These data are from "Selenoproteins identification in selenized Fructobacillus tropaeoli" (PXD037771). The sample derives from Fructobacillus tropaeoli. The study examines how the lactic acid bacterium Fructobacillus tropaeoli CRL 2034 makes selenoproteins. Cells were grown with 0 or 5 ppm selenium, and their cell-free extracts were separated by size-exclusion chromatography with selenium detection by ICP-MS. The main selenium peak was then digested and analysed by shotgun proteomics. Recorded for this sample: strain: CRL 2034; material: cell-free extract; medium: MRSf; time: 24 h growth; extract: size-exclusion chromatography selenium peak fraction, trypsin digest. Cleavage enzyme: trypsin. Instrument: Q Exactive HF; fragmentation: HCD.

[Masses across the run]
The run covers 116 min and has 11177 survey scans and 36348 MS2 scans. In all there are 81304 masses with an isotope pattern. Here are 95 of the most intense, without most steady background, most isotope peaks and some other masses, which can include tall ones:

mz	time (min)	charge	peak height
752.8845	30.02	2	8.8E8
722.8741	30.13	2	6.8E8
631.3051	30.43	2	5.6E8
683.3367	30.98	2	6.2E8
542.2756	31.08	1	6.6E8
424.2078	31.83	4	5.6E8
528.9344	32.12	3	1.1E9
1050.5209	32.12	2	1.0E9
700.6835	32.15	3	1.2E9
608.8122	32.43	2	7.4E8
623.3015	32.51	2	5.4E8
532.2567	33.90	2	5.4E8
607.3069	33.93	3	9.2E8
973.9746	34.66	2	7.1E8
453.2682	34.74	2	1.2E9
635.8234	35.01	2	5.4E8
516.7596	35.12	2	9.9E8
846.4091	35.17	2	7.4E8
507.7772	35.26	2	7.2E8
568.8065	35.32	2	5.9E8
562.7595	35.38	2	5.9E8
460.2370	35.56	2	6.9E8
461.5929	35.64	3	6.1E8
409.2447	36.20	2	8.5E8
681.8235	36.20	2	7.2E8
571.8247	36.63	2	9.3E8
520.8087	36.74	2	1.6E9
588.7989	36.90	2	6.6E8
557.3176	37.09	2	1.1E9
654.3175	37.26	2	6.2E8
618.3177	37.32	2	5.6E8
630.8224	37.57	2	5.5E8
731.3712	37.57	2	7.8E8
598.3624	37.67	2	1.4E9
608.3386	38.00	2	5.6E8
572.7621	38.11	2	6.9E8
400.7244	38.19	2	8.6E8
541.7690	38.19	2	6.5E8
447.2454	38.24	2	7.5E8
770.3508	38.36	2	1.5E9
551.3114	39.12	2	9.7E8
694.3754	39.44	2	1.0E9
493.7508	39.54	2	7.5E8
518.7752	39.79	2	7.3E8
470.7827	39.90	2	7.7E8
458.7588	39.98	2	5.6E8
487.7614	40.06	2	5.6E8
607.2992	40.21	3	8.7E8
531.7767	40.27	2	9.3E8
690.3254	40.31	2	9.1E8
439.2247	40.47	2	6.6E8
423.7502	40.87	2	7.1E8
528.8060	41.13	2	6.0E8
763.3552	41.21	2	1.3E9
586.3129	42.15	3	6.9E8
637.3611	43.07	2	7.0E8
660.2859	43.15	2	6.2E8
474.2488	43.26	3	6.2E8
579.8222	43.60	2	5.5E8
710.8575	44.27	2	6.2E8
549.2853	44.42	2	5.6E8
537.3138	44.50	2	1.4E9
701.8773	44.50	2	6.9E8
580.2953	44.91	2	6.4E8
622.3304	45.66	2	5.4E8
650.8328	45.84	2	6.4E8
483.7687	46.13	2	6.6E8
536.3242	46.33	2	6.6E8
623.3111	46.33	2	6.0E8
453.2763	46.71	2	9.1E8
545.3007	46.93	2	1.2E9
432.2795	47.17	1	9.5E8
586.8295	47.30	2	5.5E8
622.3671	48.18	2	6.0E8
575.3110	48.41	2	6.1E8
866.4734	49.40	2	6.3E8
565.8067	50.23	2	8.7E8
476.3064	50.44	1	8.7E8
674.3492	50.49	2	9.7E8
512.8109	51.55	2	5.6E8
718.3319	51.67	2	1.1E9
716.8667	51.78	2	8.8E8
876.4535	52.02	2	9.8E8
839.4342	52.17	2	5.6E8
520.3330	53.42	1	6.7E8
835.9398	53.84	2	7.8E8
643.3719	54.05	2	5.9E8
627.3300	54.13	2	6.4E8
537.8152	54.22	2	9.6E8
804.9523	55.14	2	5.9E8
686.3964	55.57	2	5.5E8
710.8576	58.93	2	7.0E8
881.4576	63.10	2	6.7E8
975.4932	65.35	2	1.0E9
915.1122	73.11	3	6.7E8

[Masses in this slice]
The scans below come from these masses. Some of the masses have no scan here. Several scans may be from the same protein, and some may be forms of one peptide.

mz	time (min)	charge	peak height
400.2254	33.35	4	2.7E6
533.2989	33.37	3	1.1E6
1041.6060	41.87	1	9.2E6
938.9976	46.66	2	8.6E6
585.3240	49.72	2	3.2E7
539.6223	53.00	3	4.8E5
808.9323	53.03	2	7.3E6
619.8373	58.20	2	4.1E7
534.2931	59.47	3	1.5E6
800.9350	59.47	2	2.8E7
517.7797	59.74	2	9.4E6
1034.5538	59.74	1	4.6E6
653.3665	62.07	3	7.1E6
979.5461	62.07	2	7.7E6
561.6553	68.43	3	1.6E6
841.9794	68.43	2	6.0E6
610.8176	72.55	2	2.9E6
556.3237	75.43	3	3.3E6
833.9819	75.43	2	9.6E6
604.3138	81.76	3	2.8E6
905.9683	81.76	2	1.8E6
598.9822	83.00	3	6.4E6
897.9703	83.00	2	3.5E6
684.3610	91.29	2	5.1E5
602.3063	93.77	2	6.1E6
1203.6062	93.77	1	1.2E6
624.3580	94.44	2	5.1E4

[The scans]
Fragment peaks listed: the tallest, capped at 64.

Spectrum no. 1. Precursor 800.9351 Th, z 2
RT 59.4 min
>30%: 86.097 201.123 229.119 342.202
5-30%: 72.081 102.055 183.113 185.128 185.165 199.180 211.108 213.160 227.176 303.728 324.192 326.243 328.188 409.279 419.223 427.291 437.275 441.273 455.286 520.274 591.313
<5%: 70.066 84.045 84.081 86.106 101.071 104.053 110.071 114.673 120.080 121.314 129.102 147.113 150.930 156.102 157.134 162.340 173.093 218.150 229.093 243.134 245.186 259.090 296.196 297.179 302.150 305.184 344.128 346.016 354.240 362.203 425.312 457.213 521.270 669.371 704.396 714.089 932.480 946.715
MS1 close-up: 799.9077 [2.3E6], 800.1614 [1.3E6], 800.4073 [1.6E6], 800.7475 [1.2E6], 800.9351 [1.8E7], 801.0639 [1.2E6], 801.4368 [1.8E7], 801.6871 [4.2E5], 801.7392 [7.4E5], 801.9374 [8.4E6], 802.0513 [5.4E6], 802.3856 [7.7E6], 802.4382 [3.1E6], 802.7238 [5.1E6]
Best hit: EVLLVDPMLATGGSAK (0.99)
Annotation:
86.097	imm(L/I)
229.119	b2+
342.202	b3+
201.123	a2+
324.192	b3-H2O+
227.176	LL internal
199.180	LL-CO internal
455.286	b4+
437.275	b4-H2O+
520.274	y6+
419.223	y5+
427.291	a4+
591.313	y7+
441.273	LLVD internal
211.108	b2-H2O+
72.081	imm(V)
213.160	VL internal
328.188	LVD internal
185.165	VL-CO internal
185.128	LA internal
326.243	VLL internal
102.055	a1+
932.480	y10+
104.053	imm(M)
70.066	imm(P)
157.134	LA-CO internal
147.113	y1+
704.396	y8+
457.213	DPML internal
362.203	y4+
84.045	imm(E-H2O)
173.093	AT internal
344.128	DPM internal
129.102	y1-H2O+
218.150	y2+
305.184	y3+
425.312	VLLV internal
669.371	b6+
84.081	imm(K-NH3)

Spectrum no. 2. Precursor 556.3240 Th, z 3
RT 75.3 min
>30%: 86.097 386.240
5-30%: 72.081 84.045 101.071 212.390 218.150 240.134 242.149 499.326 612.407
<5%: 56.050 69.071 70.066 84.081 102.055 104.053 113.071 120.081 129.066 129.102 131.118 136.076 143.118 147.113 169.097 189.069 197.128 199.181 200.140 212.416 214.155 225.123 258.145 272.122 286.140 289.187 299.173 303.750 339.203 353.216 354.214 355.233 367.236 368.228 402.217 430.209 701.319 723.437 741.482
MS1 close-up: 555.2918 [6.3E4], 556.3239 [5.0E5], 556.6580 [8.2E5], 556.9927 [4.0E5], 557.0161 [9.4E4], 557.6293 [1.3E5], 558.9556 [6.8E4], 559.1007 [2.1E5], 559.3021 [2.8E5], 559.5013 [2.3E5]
Best hit: AGLGMVDGILQLIPAAK (0.99)
Annotation:
86.097	imm(L/I)
386.240	y4+
72.081	imm(V)
101.071	a2+
84.045	imm(Q-NH3)
242.149	b3+
499.326	y5+
612.407	y6+
218.150	y2+
240.134	PAA internal
70.066	imm(P)
169.097	PA internal
129.102	y1-H2O+
147.113	y1+
355.233	ILQ internal
289.187	y3+
104.053	imm(M)
189.069	GM internal
299.173	b4+
84.081	imm(K-NH3)
723.437	y7-NH3+
129.066	b2+
286.140	DGI internal
353.216	IPAA internal
272.122	VDG internal
200.140	y2-H2O+
430.209	b5+
402.217	a5+
368.228	y4-H2O+
214.155	a3+

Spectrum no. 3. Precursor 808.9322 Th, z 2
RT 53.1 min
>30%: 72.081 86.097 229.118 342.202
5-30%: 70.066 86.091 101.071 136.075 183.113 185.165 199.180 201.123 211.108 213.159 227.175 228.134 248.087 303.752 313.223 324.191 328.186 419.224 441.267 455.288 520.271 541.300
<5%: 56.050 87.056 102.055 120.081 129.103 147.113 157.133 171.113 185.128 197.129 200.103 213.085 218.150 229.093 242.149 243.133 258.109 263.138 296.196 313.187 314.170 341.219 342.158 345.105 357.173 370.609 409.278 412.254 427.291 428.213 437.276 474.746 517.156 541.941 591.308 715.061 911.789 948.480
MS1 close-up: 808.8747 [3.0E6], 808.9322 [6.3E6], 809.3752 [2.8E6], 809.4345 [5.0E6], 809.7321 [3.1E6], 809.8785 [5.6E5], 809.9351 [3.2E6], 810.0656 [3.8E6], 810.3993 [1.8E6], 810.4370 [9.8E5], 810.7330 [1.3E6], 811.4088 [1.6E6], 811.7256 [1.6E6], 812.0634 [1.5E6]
Against scan 1, the neutral mass is about 15.99 Da heavier. Recurring here: that scan's b2+, b3+, b4+, y1+, y2+, y5+, y6+ and y7+. Moved by the same mass: scan 1's y10+ to 948.480.
Best hit: EVLLVDPM(ox)LATGGSAK (0.99)
Annotation:
86.097	imm(L/I)
229.118	b2+
342.202	b3+
72.081	imm(V)
201.123	a2+
324.191	b3-H2O+
227.175	LL internal
455.288	b4+
199.180	LL-CO internal
185.165	VL-CO internal
520.271	y6+
328.186	LVD internal
211.108	b2-H2O+
70.066	imm(P)
213.159	VL internal
419.224	y5+
441.267	LLVD internal
427.291	a4+
437.276	b4-H2O+
147.113	y1+
129.103	y1-H2O+
213.085	DP internal
591.308	y7+
102.055	a1+
185.128	LA internal
157.133	LA-CO internal
474.746	y10++
948.480	y10+
218.150	y2+

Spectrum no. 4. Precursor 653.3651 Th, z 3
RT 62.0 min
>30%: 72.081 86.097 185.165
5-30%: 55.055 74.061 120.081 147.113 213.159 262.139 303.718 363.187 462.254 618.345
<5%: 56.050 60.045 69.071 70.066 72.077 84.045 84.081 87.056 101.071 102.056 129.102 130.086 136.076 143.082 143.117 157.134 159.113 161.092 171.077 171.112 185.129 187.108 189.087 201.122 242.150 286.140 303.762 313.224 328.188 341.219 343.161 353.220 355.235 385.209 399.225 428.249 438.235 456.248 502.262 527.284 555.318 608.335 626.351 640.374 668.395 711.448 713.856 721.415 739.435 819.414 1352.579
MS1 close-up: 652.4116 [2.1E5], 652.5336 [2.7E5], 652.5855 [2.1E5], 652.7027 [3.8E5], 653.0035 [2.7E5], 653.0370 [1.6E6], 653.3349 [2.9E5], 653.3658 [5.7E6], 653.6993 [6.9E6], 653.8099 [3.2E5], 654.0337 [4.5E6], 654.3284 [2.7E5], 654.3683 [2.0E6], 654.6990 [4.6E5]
Best hit: VLN(deam)GLGIAIVSTSNGVVTDK (0.99)
Annotation:
72.081	imm(V)
86.097	imm(L/I)
185.165	a2+
213.159	b2+
363.187	y3+
462.254	y4+
74.061	y1++
147.113	y1+
618.345	y6+
262.139	y2+
60.045	imm(S)
286.140	LN(deam)G internal
242.150	GIA internal
739.435	b8+
343.161	N(deam)GLG internal
129.102	y1-H2O+
161.092	ST-CO internal
189.087	ST internal
355.235	LGIA internal
157.134	IA-CO internal
143.117	GL-CO internal
187.108	VS internal
185.129	IA internal
87.056	imm(N)
84.081	imm(K-NH3)
130.086	y1-NH3+
341.219	GLGI internal
668.395	b7+
385.209	b4+
171.077	ST-H2O internal
819.414	y8+
721.415	b8-H2O+
159.113	VS-CO internal
399.225	LN(deam)GL internal
171.112	GL internal
201.122	VT internal
555.318	b6+
328.188	b3+

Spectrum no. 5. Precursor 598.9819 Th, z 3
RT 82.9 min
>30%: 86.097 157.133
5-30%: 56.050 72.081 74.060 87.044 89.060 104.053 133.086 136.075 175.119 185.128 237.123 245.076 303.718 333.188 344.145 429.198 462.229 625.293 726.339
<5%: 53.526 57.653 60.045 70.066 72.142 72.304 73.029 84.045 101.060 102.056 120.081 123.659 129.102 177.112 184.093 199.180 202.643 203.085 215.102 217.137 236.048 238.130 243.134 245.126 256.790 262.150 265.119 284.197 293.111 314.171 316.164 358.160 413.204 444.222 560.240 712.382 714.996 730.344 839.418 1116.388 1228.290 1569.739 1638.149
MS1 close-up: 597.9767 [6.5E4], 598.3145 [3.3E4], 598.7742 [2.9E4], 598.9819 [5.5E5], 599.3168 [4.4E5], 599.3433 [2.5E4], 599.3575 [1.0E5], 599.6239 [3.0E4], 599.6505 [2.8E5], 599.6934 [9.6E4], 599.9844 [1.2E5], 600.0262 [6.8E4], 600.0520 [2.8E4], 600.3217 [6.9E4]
Best hit: ALVDELAMLLTYEASR (0.99)
Annotation:
86.097	imm(L/I)
157.133	a2+
72.081	imm(V)
185.128	b2+
726.339	y6+
136.075	imm(Y)
462.229	y4+
625.293	y5+
104.053	imm(M)
333.188	y3+
237.123	TY-CO internal
74.060	imm(T)
245.076	DE internal
429.198	DELA internal
175.119	y1+
344.145	VDE internal
215.102	VD internal
358.160	DEL internal
262.150	y2+
316.164	y3-NH3+
265.119	TY internal
102.056	imm(E)
712.382	b7+
839.418	y7+
203.085	AM internal
284.197	b3+
243.134	EL internal
245.126	y2-NH3+
314.171	ELA internal
444.222	y4-H2O+
293.111	YE internal
60.045	imm(S)
84.045	imm(E-H2O)

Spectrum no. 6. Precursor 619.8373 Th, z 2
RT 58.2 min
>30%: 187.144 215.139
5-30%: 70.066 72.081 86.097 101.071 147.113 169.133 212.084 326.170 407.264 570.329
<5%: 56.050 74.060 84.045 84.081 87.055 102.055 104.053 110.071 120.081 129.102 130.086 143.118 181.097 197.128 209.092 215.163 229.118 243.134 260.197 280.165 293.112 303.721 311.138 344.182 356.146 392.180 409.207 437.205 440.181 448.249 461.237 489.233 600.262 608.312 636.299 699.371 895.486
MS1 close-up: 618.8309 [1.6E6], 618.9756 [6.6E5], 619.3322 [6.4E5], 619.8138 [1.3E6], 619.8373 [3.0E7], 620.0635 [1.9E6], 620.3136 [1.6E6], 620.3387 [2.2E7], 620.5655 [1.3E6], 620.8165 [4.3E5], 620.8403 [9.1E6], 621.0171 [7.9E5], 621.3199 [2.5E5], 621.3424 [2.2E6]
Best hit: TLEPVEYFIK (0.99)
Annotation:
187.144	a2+
215.139	b2+
86.097	imm(L/I)
72.081	imm(V)
70.066	imm(P)
326.170	b3-H2O+
570.329	y4+
147.113	y1+
407.264	y3+
102.055	imm(E)
197.128	b2-H2O+
489.233	PVEY internal
120.081	imm(F)
74.060	a1+
636.299	PVEYF internal
699.371	y5+
129.102	y1-H2O+
344.182	b3+
260.197	y2+
440.181	EYF internal
229.118	VE internal
84.045	imm(E-H2O)
243.134	LE internal
130.086	y1-NH3+
895.486	y7+
293.112	EY internal
311.138	YF internal
392.180	VEY internal
448.249	y7++
84.081	imm(K-NH3)

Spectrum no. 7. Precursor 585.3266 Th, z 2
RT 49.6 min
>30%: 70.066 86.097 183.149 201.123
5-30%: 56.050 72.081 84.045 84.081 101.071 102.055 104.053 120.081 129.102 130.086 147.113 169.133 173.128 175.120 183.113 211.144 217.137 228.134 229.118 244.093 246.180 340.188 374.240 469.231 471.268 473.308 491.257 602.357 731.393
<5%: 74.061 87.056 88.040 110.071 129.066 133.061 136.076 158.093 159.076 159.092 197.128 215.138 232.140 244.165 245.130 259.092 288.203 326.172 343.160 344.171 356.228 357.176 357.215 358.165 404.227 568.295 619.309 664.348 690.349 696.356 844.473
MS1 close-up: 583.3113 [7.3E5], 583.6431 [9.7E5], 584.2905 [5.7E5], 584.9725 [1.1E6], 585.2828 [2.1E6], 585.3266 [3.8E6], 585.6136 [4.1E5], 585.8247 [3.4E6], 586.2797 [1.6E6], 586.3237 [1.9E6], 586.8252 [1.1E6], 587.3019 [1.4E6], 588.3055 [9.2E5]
Best hit: DLPLEEVQVK (0.99)
Annotation:
70.066	imm(P)
201.123	a2+
183.149	LP-CO internal
86.097	imm(L/I)
72.081	imm(V)
211.144	LP internal
471.268	y8++
731.393	y6+
147.113	y1+
129.102	y1-H2O+
84.045	imm(E-H2O)
229.118	b2+
340.188	PLE internal
101.071	imm(Q)
473.308	y4+
130.086	y1-NH3+
602.357	y5+
102.055	imm(E)
228.134	VQ internal
84.081	imm(K-NH3)
469.231	PLEE internal
374.240	y3+
246.180	y2+
844.473	y7+
568.295	b5+
356.228	y3-H2O+
88.040	a1+
326.172	b3+
696.356	PLEEVQ internal
357.176	EVQ internal
357.215	y3-NH3+
259.092	EE internal
Apparently also in the isolation window: DQVNESIMFAQSAASR (3+, m/z 585.28): y1+ 175.120, b2+ 244.093, b3+ 343.160, y4+ 404.227, y5+ 491.257, y7+ 690.349

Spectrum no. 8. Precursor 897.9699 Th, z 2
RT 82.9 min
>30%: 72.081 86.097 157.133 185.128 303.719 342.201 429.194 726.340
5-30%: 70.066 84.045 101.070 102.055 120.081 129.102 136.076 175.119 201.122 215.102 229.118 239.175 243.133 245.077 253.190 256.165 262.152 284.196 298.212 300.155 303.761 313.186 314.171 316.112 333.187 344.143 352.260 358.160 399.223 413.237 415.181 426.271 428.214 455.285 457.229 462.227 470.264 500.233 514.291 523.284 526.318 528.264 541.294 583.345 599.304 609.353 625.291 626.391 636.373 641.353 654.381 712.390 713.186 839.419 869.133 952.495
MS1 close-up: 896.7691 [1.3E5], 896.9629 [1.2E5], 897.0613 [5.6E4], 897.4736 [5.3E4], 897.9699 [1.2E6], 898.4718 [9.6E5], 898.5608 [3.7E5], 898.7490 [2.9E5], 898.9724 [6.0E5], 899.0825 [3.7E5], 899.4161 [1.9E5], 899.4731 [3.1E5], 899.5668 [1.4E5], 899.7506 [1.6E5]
Same neutral mass as scan 5, in a different charge state and at about the same time. The peaks in common include that scan's b7+, y1+, y2+, y3+, y4+, y5+, y6+ and y7+.
Best hit: ALVDELAMLLTYEASR (0.99)
Annotation:
185.128	b2+
86.097	imm(L/I)
72.081	imm(V)
157.133	a2+
429.194	DELA internal
726.340	y6+
333.187	y3+
625.291	y5+
358.160	DEL internal
399.223	b4+
462.227	y4+
245.077	DE internal
528.264	b5+
839.419	y7+
344.143	VDE internal
215.102	VD internal
175.119	y1+
314.171	ELA internal
284.196	b3+
262.152	y2+
102.055	imm(E)
136.076	imm(Y)
84.045	imm(E-H2O)
243.133	EL internal
457.229	LVDE internal
952.495	y8+
712.390	b7+
641.353	b6+

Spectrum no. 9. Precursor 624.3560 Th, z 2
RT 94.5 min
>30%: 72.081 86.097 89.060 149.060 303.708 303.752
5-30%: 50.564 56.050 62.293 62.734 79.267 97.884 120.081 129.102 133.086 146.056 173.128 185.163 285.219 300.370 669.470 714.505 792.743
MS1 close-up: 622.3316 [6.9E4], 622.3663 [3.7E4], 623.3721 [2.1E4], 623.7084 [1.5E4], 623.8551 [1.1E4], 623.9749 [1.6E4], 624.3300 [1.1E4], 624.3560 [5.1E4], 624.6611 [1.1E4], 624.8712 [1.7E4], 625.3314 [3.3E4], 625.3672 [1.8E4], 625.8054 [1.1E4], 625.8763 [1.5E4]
Best hit: none found

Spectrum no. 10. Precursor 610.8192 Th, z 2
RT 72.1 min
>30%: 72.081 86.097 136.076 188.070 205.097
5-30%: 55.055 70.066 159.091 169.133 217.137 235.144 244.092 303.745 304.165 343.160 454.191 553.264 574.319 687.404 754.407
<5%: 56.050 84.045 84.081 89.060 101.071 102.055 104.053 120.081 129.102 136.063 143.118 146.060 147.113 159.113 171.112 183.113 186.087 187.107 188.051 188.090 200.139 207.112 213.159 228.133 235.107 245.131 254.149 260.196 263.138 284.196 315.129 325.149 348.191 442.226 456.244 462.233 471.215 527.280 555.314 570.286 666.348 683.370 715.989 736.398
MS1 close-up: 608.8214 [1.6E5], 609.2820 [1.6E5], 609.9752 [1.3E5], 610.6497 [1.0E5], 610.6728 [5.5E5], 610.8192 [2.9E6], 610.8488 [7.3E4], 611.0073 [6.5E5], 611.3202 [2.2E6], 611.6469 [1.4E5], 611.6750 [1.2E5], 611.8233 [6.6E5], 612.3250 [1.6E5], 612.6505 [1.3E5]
Best hit: QVGGEVLAYVW (0.99)
Annotation:
72.081	imm(V)
136.076	imm(Y)
205.097	y1+
86.097	imm(L/I)
304.165	y2+
159.091	imm(W)
454.191	b5-NH3+
553.264	b6-NH3+
235.144	YV-CO internal
244.092	GGE internal
343.160	VGGE internal
754.407	b8+
102.055	imm(E)
84.045	imm(E-H2O)
683.370	b7+
570.286	b6+
101.071	a1+
235.107	AY internal
200.139	a2+
263.138	YV internal
228.133	b2+
666.348	b7-NH3+
325.149	b4-NH3+
471.215	b5+
207.112	AY-CO internal
284.196	VLA internal
213.159	VL internal
736.398	b8-H2O+
348.191	LAY internal

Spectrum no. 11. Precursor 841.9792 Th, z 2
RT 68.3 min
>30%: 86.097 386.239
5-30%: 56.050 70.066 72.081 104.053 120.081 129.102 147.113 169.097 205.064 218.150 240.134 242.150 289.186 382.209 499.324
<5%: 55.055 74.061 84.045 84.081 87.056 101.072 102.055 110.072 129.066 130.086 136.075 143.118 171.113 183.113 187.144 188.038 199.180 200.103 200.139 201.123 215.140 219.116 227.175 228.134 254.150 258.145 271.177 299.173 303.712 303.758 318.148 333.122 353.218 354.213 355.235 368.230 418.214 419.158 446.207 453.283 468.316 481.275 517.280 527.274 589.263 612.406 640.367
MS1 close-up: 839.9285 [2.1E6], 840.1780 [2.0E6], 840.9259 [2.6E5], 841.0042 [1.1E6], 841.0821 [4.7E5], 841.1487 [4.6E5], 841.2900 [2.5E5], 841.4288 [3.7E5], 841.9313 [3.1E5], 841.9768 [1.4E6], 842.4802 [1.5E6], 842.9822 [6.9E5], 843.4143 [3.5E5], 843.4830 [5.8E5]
Relative to scan 2, the neutral mass is about 15.99 Da heavier. Recurring here: that scan's b3+, b4+, y1+, y2+, y3+, y4+, y5+ and y6+. Moved by the same mass: scan 2's b5+ to 446.207.
Best hit: AGLGM(ox)VDGILQLIPAAK (0.99)
Annotation:
386.239	y4+
86.097	imm(L/I)
72.081	imm(V)
218.150	y2+
70.066	imm(P)
240.134	PAA internal
129.102	y1-H2O+
382.209	b5-CH4SO+
205.064	GM(ox) internal
147.113	y1+
169.097	PA internal
104.053	imm(M)
242.150	b3+
499.324	y5+
289.186	y3+
299.173	b4+
84.081	imm(K-NH3)
481.275	b6-CH4SO+
355.235	ILQ internal
101.072	a2+
199.180	IL-CO internal
84.045	imm(Q-NH3)
446.207	b5+
130.086	y1-NH3+
271.177	y3-H2O+
228.134	GLG internal
201.123	y2-NH3+
368.230	y4-H2O+
318.148	LGM(ox) internal
200.139	y2-H2O+
227.175	IL internal
612.406	y6+
353.218	IPAA internal
418.214	a5+
143.118	GL-CO internal
129.066	b2+
171.113	GL internal
419.158	GM(ox)VD internal
468.316	ILQL internal

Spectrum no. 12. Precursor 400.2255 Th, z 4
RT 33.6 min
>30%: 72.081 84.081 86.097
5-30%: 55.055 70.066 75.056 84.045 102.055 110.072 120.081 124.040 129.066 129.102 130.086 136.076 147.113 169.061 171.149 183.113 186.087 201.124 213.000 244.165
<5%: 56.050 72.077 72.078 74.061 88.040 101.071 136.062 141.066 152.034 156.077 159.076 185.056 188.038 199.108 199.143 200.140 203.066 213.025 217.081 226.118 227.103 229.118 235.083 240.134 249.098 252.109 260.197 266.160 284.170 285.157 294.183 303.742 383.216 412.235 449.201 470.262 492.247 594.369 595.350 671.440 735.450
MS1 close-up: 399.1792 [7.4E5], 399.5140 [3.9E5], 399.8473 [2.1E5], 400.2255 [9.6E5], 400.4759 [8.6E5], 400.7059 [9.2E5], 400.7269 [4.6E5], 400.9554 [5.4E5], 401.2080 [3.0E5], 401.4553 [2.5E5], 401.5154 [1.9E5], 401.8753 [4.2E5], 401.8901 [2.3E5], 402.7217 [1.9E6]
Best hit: GQVVEVNHPLIQHK (0.90)
Annotation:
72.081	imm(V)
86.097	imm(L/I)
84.081	imm(K-NH3)
110.072	imm(H)
129.102	y1-H2O+
70.066	imm(P)
147.113	y1+
171.149	VV-CO internal
186.087	b2+
84.045	imm(E-H2O)
130.086	y1-NH3+
169.061	b2-NH3+
102.055	imm(E)
201.124	VE-CO internal
284.170	y2+
229.118	VE internal
199.143	VV internal
101.071	imm(Q)
74.061	y1++
252.109	NH internal
735.450	y6+
266.160	y2-H2O+
412.235	y3+
285.157	b3+

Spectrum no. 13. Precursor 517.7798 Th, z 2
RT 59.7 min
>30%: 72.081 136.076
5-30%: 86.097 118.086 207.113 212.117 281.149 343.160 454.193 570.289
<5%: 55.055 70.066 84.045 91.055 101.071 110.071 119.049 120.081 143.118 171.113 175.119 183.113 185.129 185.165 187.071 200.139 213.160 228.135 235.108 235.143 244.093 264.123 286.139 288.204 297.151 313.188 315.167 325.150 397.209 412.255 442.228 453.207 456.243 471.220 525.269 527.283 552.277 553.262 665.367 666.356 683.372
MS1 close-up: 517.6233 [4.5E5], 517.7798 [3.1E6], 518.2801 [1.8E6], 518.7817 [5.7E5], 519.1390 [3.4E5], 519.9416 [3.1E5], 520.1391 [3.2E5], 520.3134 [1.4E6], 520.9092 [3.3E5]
Relative to scan 10, the neutral mass is about 186.08 Da lighter. Shared peaks include that scan's b2+, b5+, b6+ and b7+. Moved by the same mass: scan 10's y2+ to 118.086 (y1+ here).
Best hit: QVGGEVLAYV (0.99)
Annotation:
136.076	imm(Y)
72.081	imm(V)
86.097	imm(L/I)
281.149	y2+
118.086	y1+
207.113	AY-CO internal
570.289	b6+
454.193	b5-NH3+
343.160	VGGE internal
244.093	GGE internal
553.262	b6-NH3+
235.108	AY internal
200.139	a2+
325.150	b4-NH3+
453.207	b5-H2O+
228.135	b2+
552.277	b6-H2O+
471.220	b5+
185.129	LA internal
101.071	a1+
665.367	b7-H2O+
187.071	GE internal
286.139	GEV internal
683.372	b7+
213.160	VL internal
185.165	VL-CO internal
84.045	imm(E-H2O)

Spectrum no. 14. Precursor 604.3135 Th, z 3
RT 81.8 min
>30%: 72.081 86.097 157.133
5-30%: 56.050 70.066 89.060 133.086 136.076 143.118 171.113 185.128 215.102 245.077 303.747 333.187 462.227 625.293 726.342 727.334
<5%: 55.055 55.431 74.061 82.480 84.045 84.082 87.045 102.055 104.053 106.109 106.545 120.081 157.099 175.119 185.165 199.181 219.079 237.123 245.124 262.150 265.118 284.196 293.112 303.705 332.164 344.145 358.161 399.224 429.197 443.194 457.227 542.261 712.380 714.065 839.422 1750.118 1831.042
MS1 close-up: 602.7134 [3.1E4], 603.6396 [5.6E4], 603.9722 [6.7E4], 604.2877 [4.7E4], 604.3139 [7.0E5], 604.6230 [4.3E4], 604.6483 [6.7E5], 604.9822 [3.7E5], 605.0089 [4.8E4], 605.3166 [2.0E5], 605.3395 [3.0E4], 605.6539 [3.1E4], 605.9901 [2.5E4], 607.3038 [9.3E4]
Compared with scan 8, this peptide measures about 15.99 Da heavier. The peaks in common include scan 8's b7+, y1+, y2+, y3+, y4+, y5+, y6+ and y7+.
Best hit: ALVDELAM(ox)LLTYEASR (0.99)
Annotation:
86.097	imm(L/I)
72.081	imm(V)
157.133	a2+
185.128	b2+
726.342	y6+
136.076	imm(Y)
625.293	y5+
462.227	y4+
333.187	y3+
245.077	DE internal
215.102	VD internal
175.119	y1+
74.061	imm(T)
332.164	LAM(ox) internal
429.197	DELA internal
262.150	y2+
265.118	TY internal
219.079	AM(ox) internal
237.123	TY-CO internal
344.145	VDE internal
712.380	b7+
358.161	DEL internal
399.224	b4+
293.112	YE internal
84.045	imm(E-H2O)
839.422	y7+
102.055	imm(E)
104.053	imm(M)
284.196	b3+
245.124	y2-NH3+
457.227	LVDE internal

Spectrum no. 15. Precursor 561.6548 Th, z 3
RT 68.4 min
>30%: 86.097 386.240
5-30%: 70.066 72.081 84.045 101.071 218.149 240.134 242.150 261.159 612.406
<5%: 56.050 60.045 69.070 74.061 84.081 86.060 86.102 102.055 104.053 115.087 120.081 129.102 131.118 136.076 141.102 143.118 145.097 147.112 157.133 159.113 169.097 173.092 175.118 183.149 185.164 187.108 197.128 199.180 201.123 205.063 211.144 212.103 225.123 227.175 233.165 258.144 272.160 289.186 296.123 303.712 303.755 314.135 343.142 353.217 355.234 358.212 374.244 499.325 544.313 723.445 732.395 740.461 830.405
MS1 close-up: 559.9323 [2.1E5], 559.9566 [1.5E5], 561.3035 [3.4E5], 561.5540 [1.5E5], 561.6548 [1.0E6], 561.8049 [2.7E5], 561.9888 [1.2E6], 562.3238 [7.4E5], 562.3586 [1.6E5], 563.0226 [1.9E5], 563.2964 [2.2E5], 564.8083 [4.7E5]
Same neutral mass as scan 11, in a different charge state and at about the same time. Recurring here: scan 11's b3+, y1+, y2+, y3+, y4+, y5+ and y6+.
Best hit: AGLGM(ox)VDGILQLIPAAK (0.99)
Annotation:
86.097	imm(L/I)
386.240	y4+
72.081	imm(V)
70.066	imm(P)
101.071	a2+
84.045	imm(Q-NH3)
242.150	b3+
240.134	PAA internal
218.149	y2+
612.406	y6+
499.325	y5+
169.097	PA internal
104.053	imm(M)
129.102	y1-H2O+
147.112	y1+
211.144	IP internal
145.097	y3++
355.234	ILQ internal
723.445	y7-NH3+
227.175	IL internal
84.081	imm(K-NH3)
199.180	IL-CO internal
289.186	y3+
183.149	IP-CO internal
141.102	PA-CO internal
830.405	b9+
74.061	y1++
740.461	y7+
201.123	y2-NH3+
205.063	GM(ox) internal
353.217	IPAA internal
272.160	y3-NH3+

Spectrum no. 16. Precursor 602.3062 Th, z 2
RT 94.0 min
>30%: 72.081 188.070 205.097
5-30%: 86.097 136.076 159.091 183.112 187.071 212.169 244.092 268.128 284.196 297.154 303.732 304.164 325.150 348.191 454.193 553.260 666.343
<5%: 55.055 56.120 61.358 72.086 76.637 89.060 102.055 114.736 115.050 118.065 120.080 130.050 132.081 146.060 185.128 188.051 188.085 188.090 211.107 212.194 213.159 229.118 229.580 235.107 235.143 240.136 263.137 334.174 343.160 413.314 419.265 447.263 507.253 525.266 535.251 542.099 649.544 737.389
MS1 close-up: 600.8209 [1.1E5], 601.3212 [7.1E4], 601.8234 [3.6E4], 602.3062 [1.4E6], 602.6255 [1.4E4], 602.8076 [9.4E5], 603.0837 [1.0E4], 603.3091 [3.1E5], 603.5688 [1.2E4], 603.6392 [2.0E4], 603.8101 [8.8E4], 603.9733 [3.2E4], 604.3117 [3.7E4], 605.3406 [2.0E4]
Relative to scan 10, the neutral mass is about 17.03 Da lighter. Recurring here: scan 10's y1+ and y2+. Shifted by that mass: that scan's b2+ to 211.107, b5+ to 454.193, b6+ to 553.260, b7+ to 666.343.
Best hit: (pyro)-QVGGEVLAYVW (0.99)
Annotation:
205.097	y1+
72.081	imm(V)
454.193	b5+
553.260	b6+
244.092	GGE internal
136.076	imm(Y)
159.091	imm(W)
304.164	y2+
666.343	b7+
183.112	a2+
187.071	GE internal
325.150	b4+
297.154	a4+
268.128	b3+
348.191	LAY internal
284.196	VLA internal
86.097	imm(L/I)
235.143	YV-CO internal
535.251	b6-H2O+
525.266	a6+
115.050	GG internal
235.107	AY internal
211.107	b2+
343.160	VGGE internal
185.128	LA internal
240.136	a3+
263.137	YV internal
334.174	AYV internal
213.159	VL internal
102.055	imm(E)
229.118	EV internal

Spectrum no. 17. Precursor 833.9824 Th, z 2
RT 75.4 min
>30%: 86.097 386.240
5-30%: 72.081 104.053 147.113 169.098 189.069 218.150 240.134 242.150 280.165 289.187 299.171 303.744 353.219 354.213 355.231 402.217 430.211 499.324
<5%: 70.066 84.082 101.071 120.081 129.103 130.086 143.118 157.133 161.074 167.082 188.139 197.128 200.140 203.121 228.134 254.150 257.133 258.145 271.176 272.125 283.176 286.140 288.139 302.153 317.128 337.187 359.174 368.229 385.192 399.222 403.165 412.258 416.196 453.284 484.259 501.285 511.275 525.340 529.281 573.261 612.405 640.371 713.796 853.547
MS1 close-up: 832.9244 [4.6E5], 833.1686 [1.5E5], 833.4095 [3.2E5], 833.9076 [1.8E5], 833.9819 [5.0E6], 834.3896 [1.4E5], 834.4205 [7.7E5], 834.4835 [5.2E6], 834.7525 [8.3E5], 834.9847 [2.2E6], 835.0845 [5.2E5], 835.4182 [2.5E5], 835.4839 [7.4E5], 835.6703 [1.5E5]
The same neutral mass as scan 2, in a different charge state and at about the same time. Recurring here: that scan's b4+, b5+, y1+, y2+, y3+, y4+, y5+ and y6+.
Best hit: AGLGMVDGILQLIPAAK (0.99)
Annotation:
386.240	y4+
86.097	imm(L/I)
218.150	y2+
299.171	b4+
240.134	PAA internal
430.211	b5+
402.217	a5+
72.081	imm(V)
499.324	y5+
355.231	ILQ internal
242.150	b3+
104.053	imm(M)
189.069	GM internal
353.219	IPAA internal
289.187	y3+
147.113	y1+
169.098	PA internal
271.176	y3-H2O+
129.103	y1-H2O+
200.140	y2-H2O+
501.285	a6+
228.134	GLG internal
101.071	a2+
612.405	y6+
302.153	LGM internal
368.229	y4-H2O+
286.140	DGI internal
70.066	imm(P)
853.547	y8+
84.082	imm(K-NH3)
359.174	GLGM internal
161.074	GM-CO internal
288.139	GMV internal
399.222	DGIL internal
529.281	b6+
403.165	GMVD internal
130.086	y1-NH3+
272.125	VDG internal
412.258	GILQ internal

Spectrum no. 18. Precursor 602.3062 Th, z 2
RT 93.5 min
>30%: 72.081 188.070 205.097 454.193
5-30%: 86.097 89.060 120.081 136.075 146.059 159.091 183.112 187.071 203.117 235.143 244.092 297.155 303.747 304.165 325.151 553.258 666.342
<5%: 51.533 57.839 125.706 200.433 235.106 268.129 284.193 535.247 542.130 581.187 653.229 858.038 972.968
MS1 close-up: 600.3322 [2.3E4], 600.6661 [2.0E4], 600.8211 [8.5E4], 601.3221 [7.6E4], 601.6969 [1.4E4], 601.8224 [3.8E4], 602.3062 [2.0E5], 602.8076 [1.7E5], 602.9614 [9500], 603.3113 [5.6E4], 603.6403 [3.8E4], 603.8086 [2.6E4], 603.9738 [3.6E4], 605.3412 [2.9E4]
The same precursor as scan 16 and at about the same time. Shared peaks include that scan's b3+, b4+, b5+, b6+, b7+, y1+ and y2+.
Best hit: (pyro)-QVGGEVLAYVW (0.99)
Annotation:
72.081	imm(V)
205.097	y1+
454.193	b5+
553.258	b6+
244.092	GGE internal
136.075	imm(Y)
86.097	imm(L/I)
159.091	imm(W)
666.342	b7+
187.071	GE internal
325.151	b4+
304.165	y2+
183.112	a2+
297.155	a4+
535.247	b6-H2O+
268.129	b3+
235.106	AY internal

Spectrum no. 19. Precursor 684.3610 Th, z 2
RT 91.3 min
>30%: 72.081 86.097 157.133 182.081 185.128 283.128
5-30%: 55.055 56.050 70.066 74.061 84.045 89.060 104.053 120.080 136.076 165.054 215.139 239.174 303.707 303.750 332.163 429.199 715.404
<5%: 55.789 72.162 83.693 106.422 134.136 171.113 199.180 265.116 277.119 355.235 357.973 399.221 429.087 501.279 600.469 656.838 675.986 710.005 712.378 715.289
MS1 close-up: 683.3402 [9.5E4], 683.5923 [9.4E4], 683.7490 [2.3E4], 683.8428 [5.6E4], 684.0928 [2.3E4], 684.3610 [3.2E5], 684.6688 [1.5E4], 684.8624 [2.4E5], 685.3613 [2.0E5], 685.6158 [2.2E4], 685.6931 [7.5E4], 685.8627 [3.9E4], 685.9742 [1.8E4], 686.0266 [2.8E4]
Compared with scan 14, the neutral mass is about 443.21 Da lighter. The peaks in common include scan 14's b2+ and b4+. Shifted by that mass: that scan's y5+ to 182.081 (y1+ here), y6+ to 283.128 (y2+ here).
Best hit: ALVDELAM(ox)LLTY (0.75); else something unlisted (0.25)
Annotation:
86.097	imm(L/I)
182.081	y1+
72.081	imm(V)
283.128	y2+
157.133	a2+
185.128	b2+
74.061	imm(T)
136.076	imm(Y)
429.199	DELA internal
332.163	LAM(ox) internal
215.139	LT internal
104.053	imm(M)
84.045	imm(E-H2O)
399.221	b4+
265.116	y2-H2O+

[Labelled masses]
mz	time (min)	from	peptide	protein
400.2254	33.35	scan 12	GQVVEVNHPLIQHK	upp
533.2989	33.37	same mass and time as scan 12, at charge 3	GQVVEVNHPLIQHK	upp
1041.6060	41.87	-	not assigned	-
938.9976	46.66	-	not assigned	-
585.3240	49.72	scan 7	DLPLEEVQVK	upp
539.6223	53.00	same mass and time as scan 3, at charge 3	EVLLVDPM(ox)LATGGSAK	upp
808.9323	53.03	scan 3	EVLLVDPM(ox)LATGGSAK	upp
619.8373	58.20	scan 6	TLEPVEYFIK	upp
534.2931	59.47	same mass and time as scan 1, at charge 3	EVLLVDPMLATGGSAK	upp
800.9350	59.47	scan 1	EVLLVDPMLATGGSAK	upp
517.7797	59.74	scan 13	QVGGEVLAYV	rpsH
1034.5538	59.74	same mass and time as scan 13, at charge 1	QVGGEVLAYV	rpsH
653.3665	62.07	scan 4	VLN(deam)GLGIAIVSTSNGVVTDK	rpsH
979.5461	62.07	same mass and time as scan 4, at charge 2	VLN(deam)GLGIAIVSTSNGVVTDK	rpsH
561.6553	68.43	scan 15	AGLGM(ox)VDGILQLIPAAK	upp
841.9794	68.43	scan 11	AGLGM(ox)VDGILQLIPAAK	upp
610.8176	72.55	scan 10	QVGGEVLAYVW	rpsH
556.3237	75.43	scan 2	AGLGMVDGILQLIPAAK	upp
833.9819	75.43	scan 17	AGLGMVDGILQLIPAAK	upp
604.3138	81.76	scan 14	ALVDELAM(ox)LLTYEASR	upp
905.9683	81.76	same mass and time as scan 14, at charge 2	ALVDELAM(ox)LLTYEASR	upp
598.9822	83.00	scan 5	ALVDELAMLLTYEASR	upp
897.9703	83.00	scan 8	ALVDELAMLLTYEASR	upp
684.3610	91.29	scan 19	ALVDELAM(ox)LLTY (uncertain)	upp, if the peptide is right
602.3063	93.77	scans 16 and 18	(pyro)-QVGGEVLAYVW	rpsH
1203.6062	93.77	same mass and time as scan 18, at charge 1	(pyro)-QVGGEVLAYVW	rpsH
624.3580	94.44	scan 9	not assigned	-

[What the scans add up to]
- Scans 1, 2, 3, 5, 6, 7, 8, 11, 12, 14, 15 and 17: 6 peptides of Uracil phosphoribosyltransferase (upp, A0A3F3H0M6). These scans cover residues 2-15, 31-56, 80-96, 108-117 and 126-141 of its 209 residues. Scan 19 may belong here too.
- Scans 4, 10, 13, 16 and 18: 3 peptides of Small ribosomal subunit protein uS8 (rpsH, A0A3F3HFK0). These scans cover residues 97-116 and 122-132 of its 132 residues.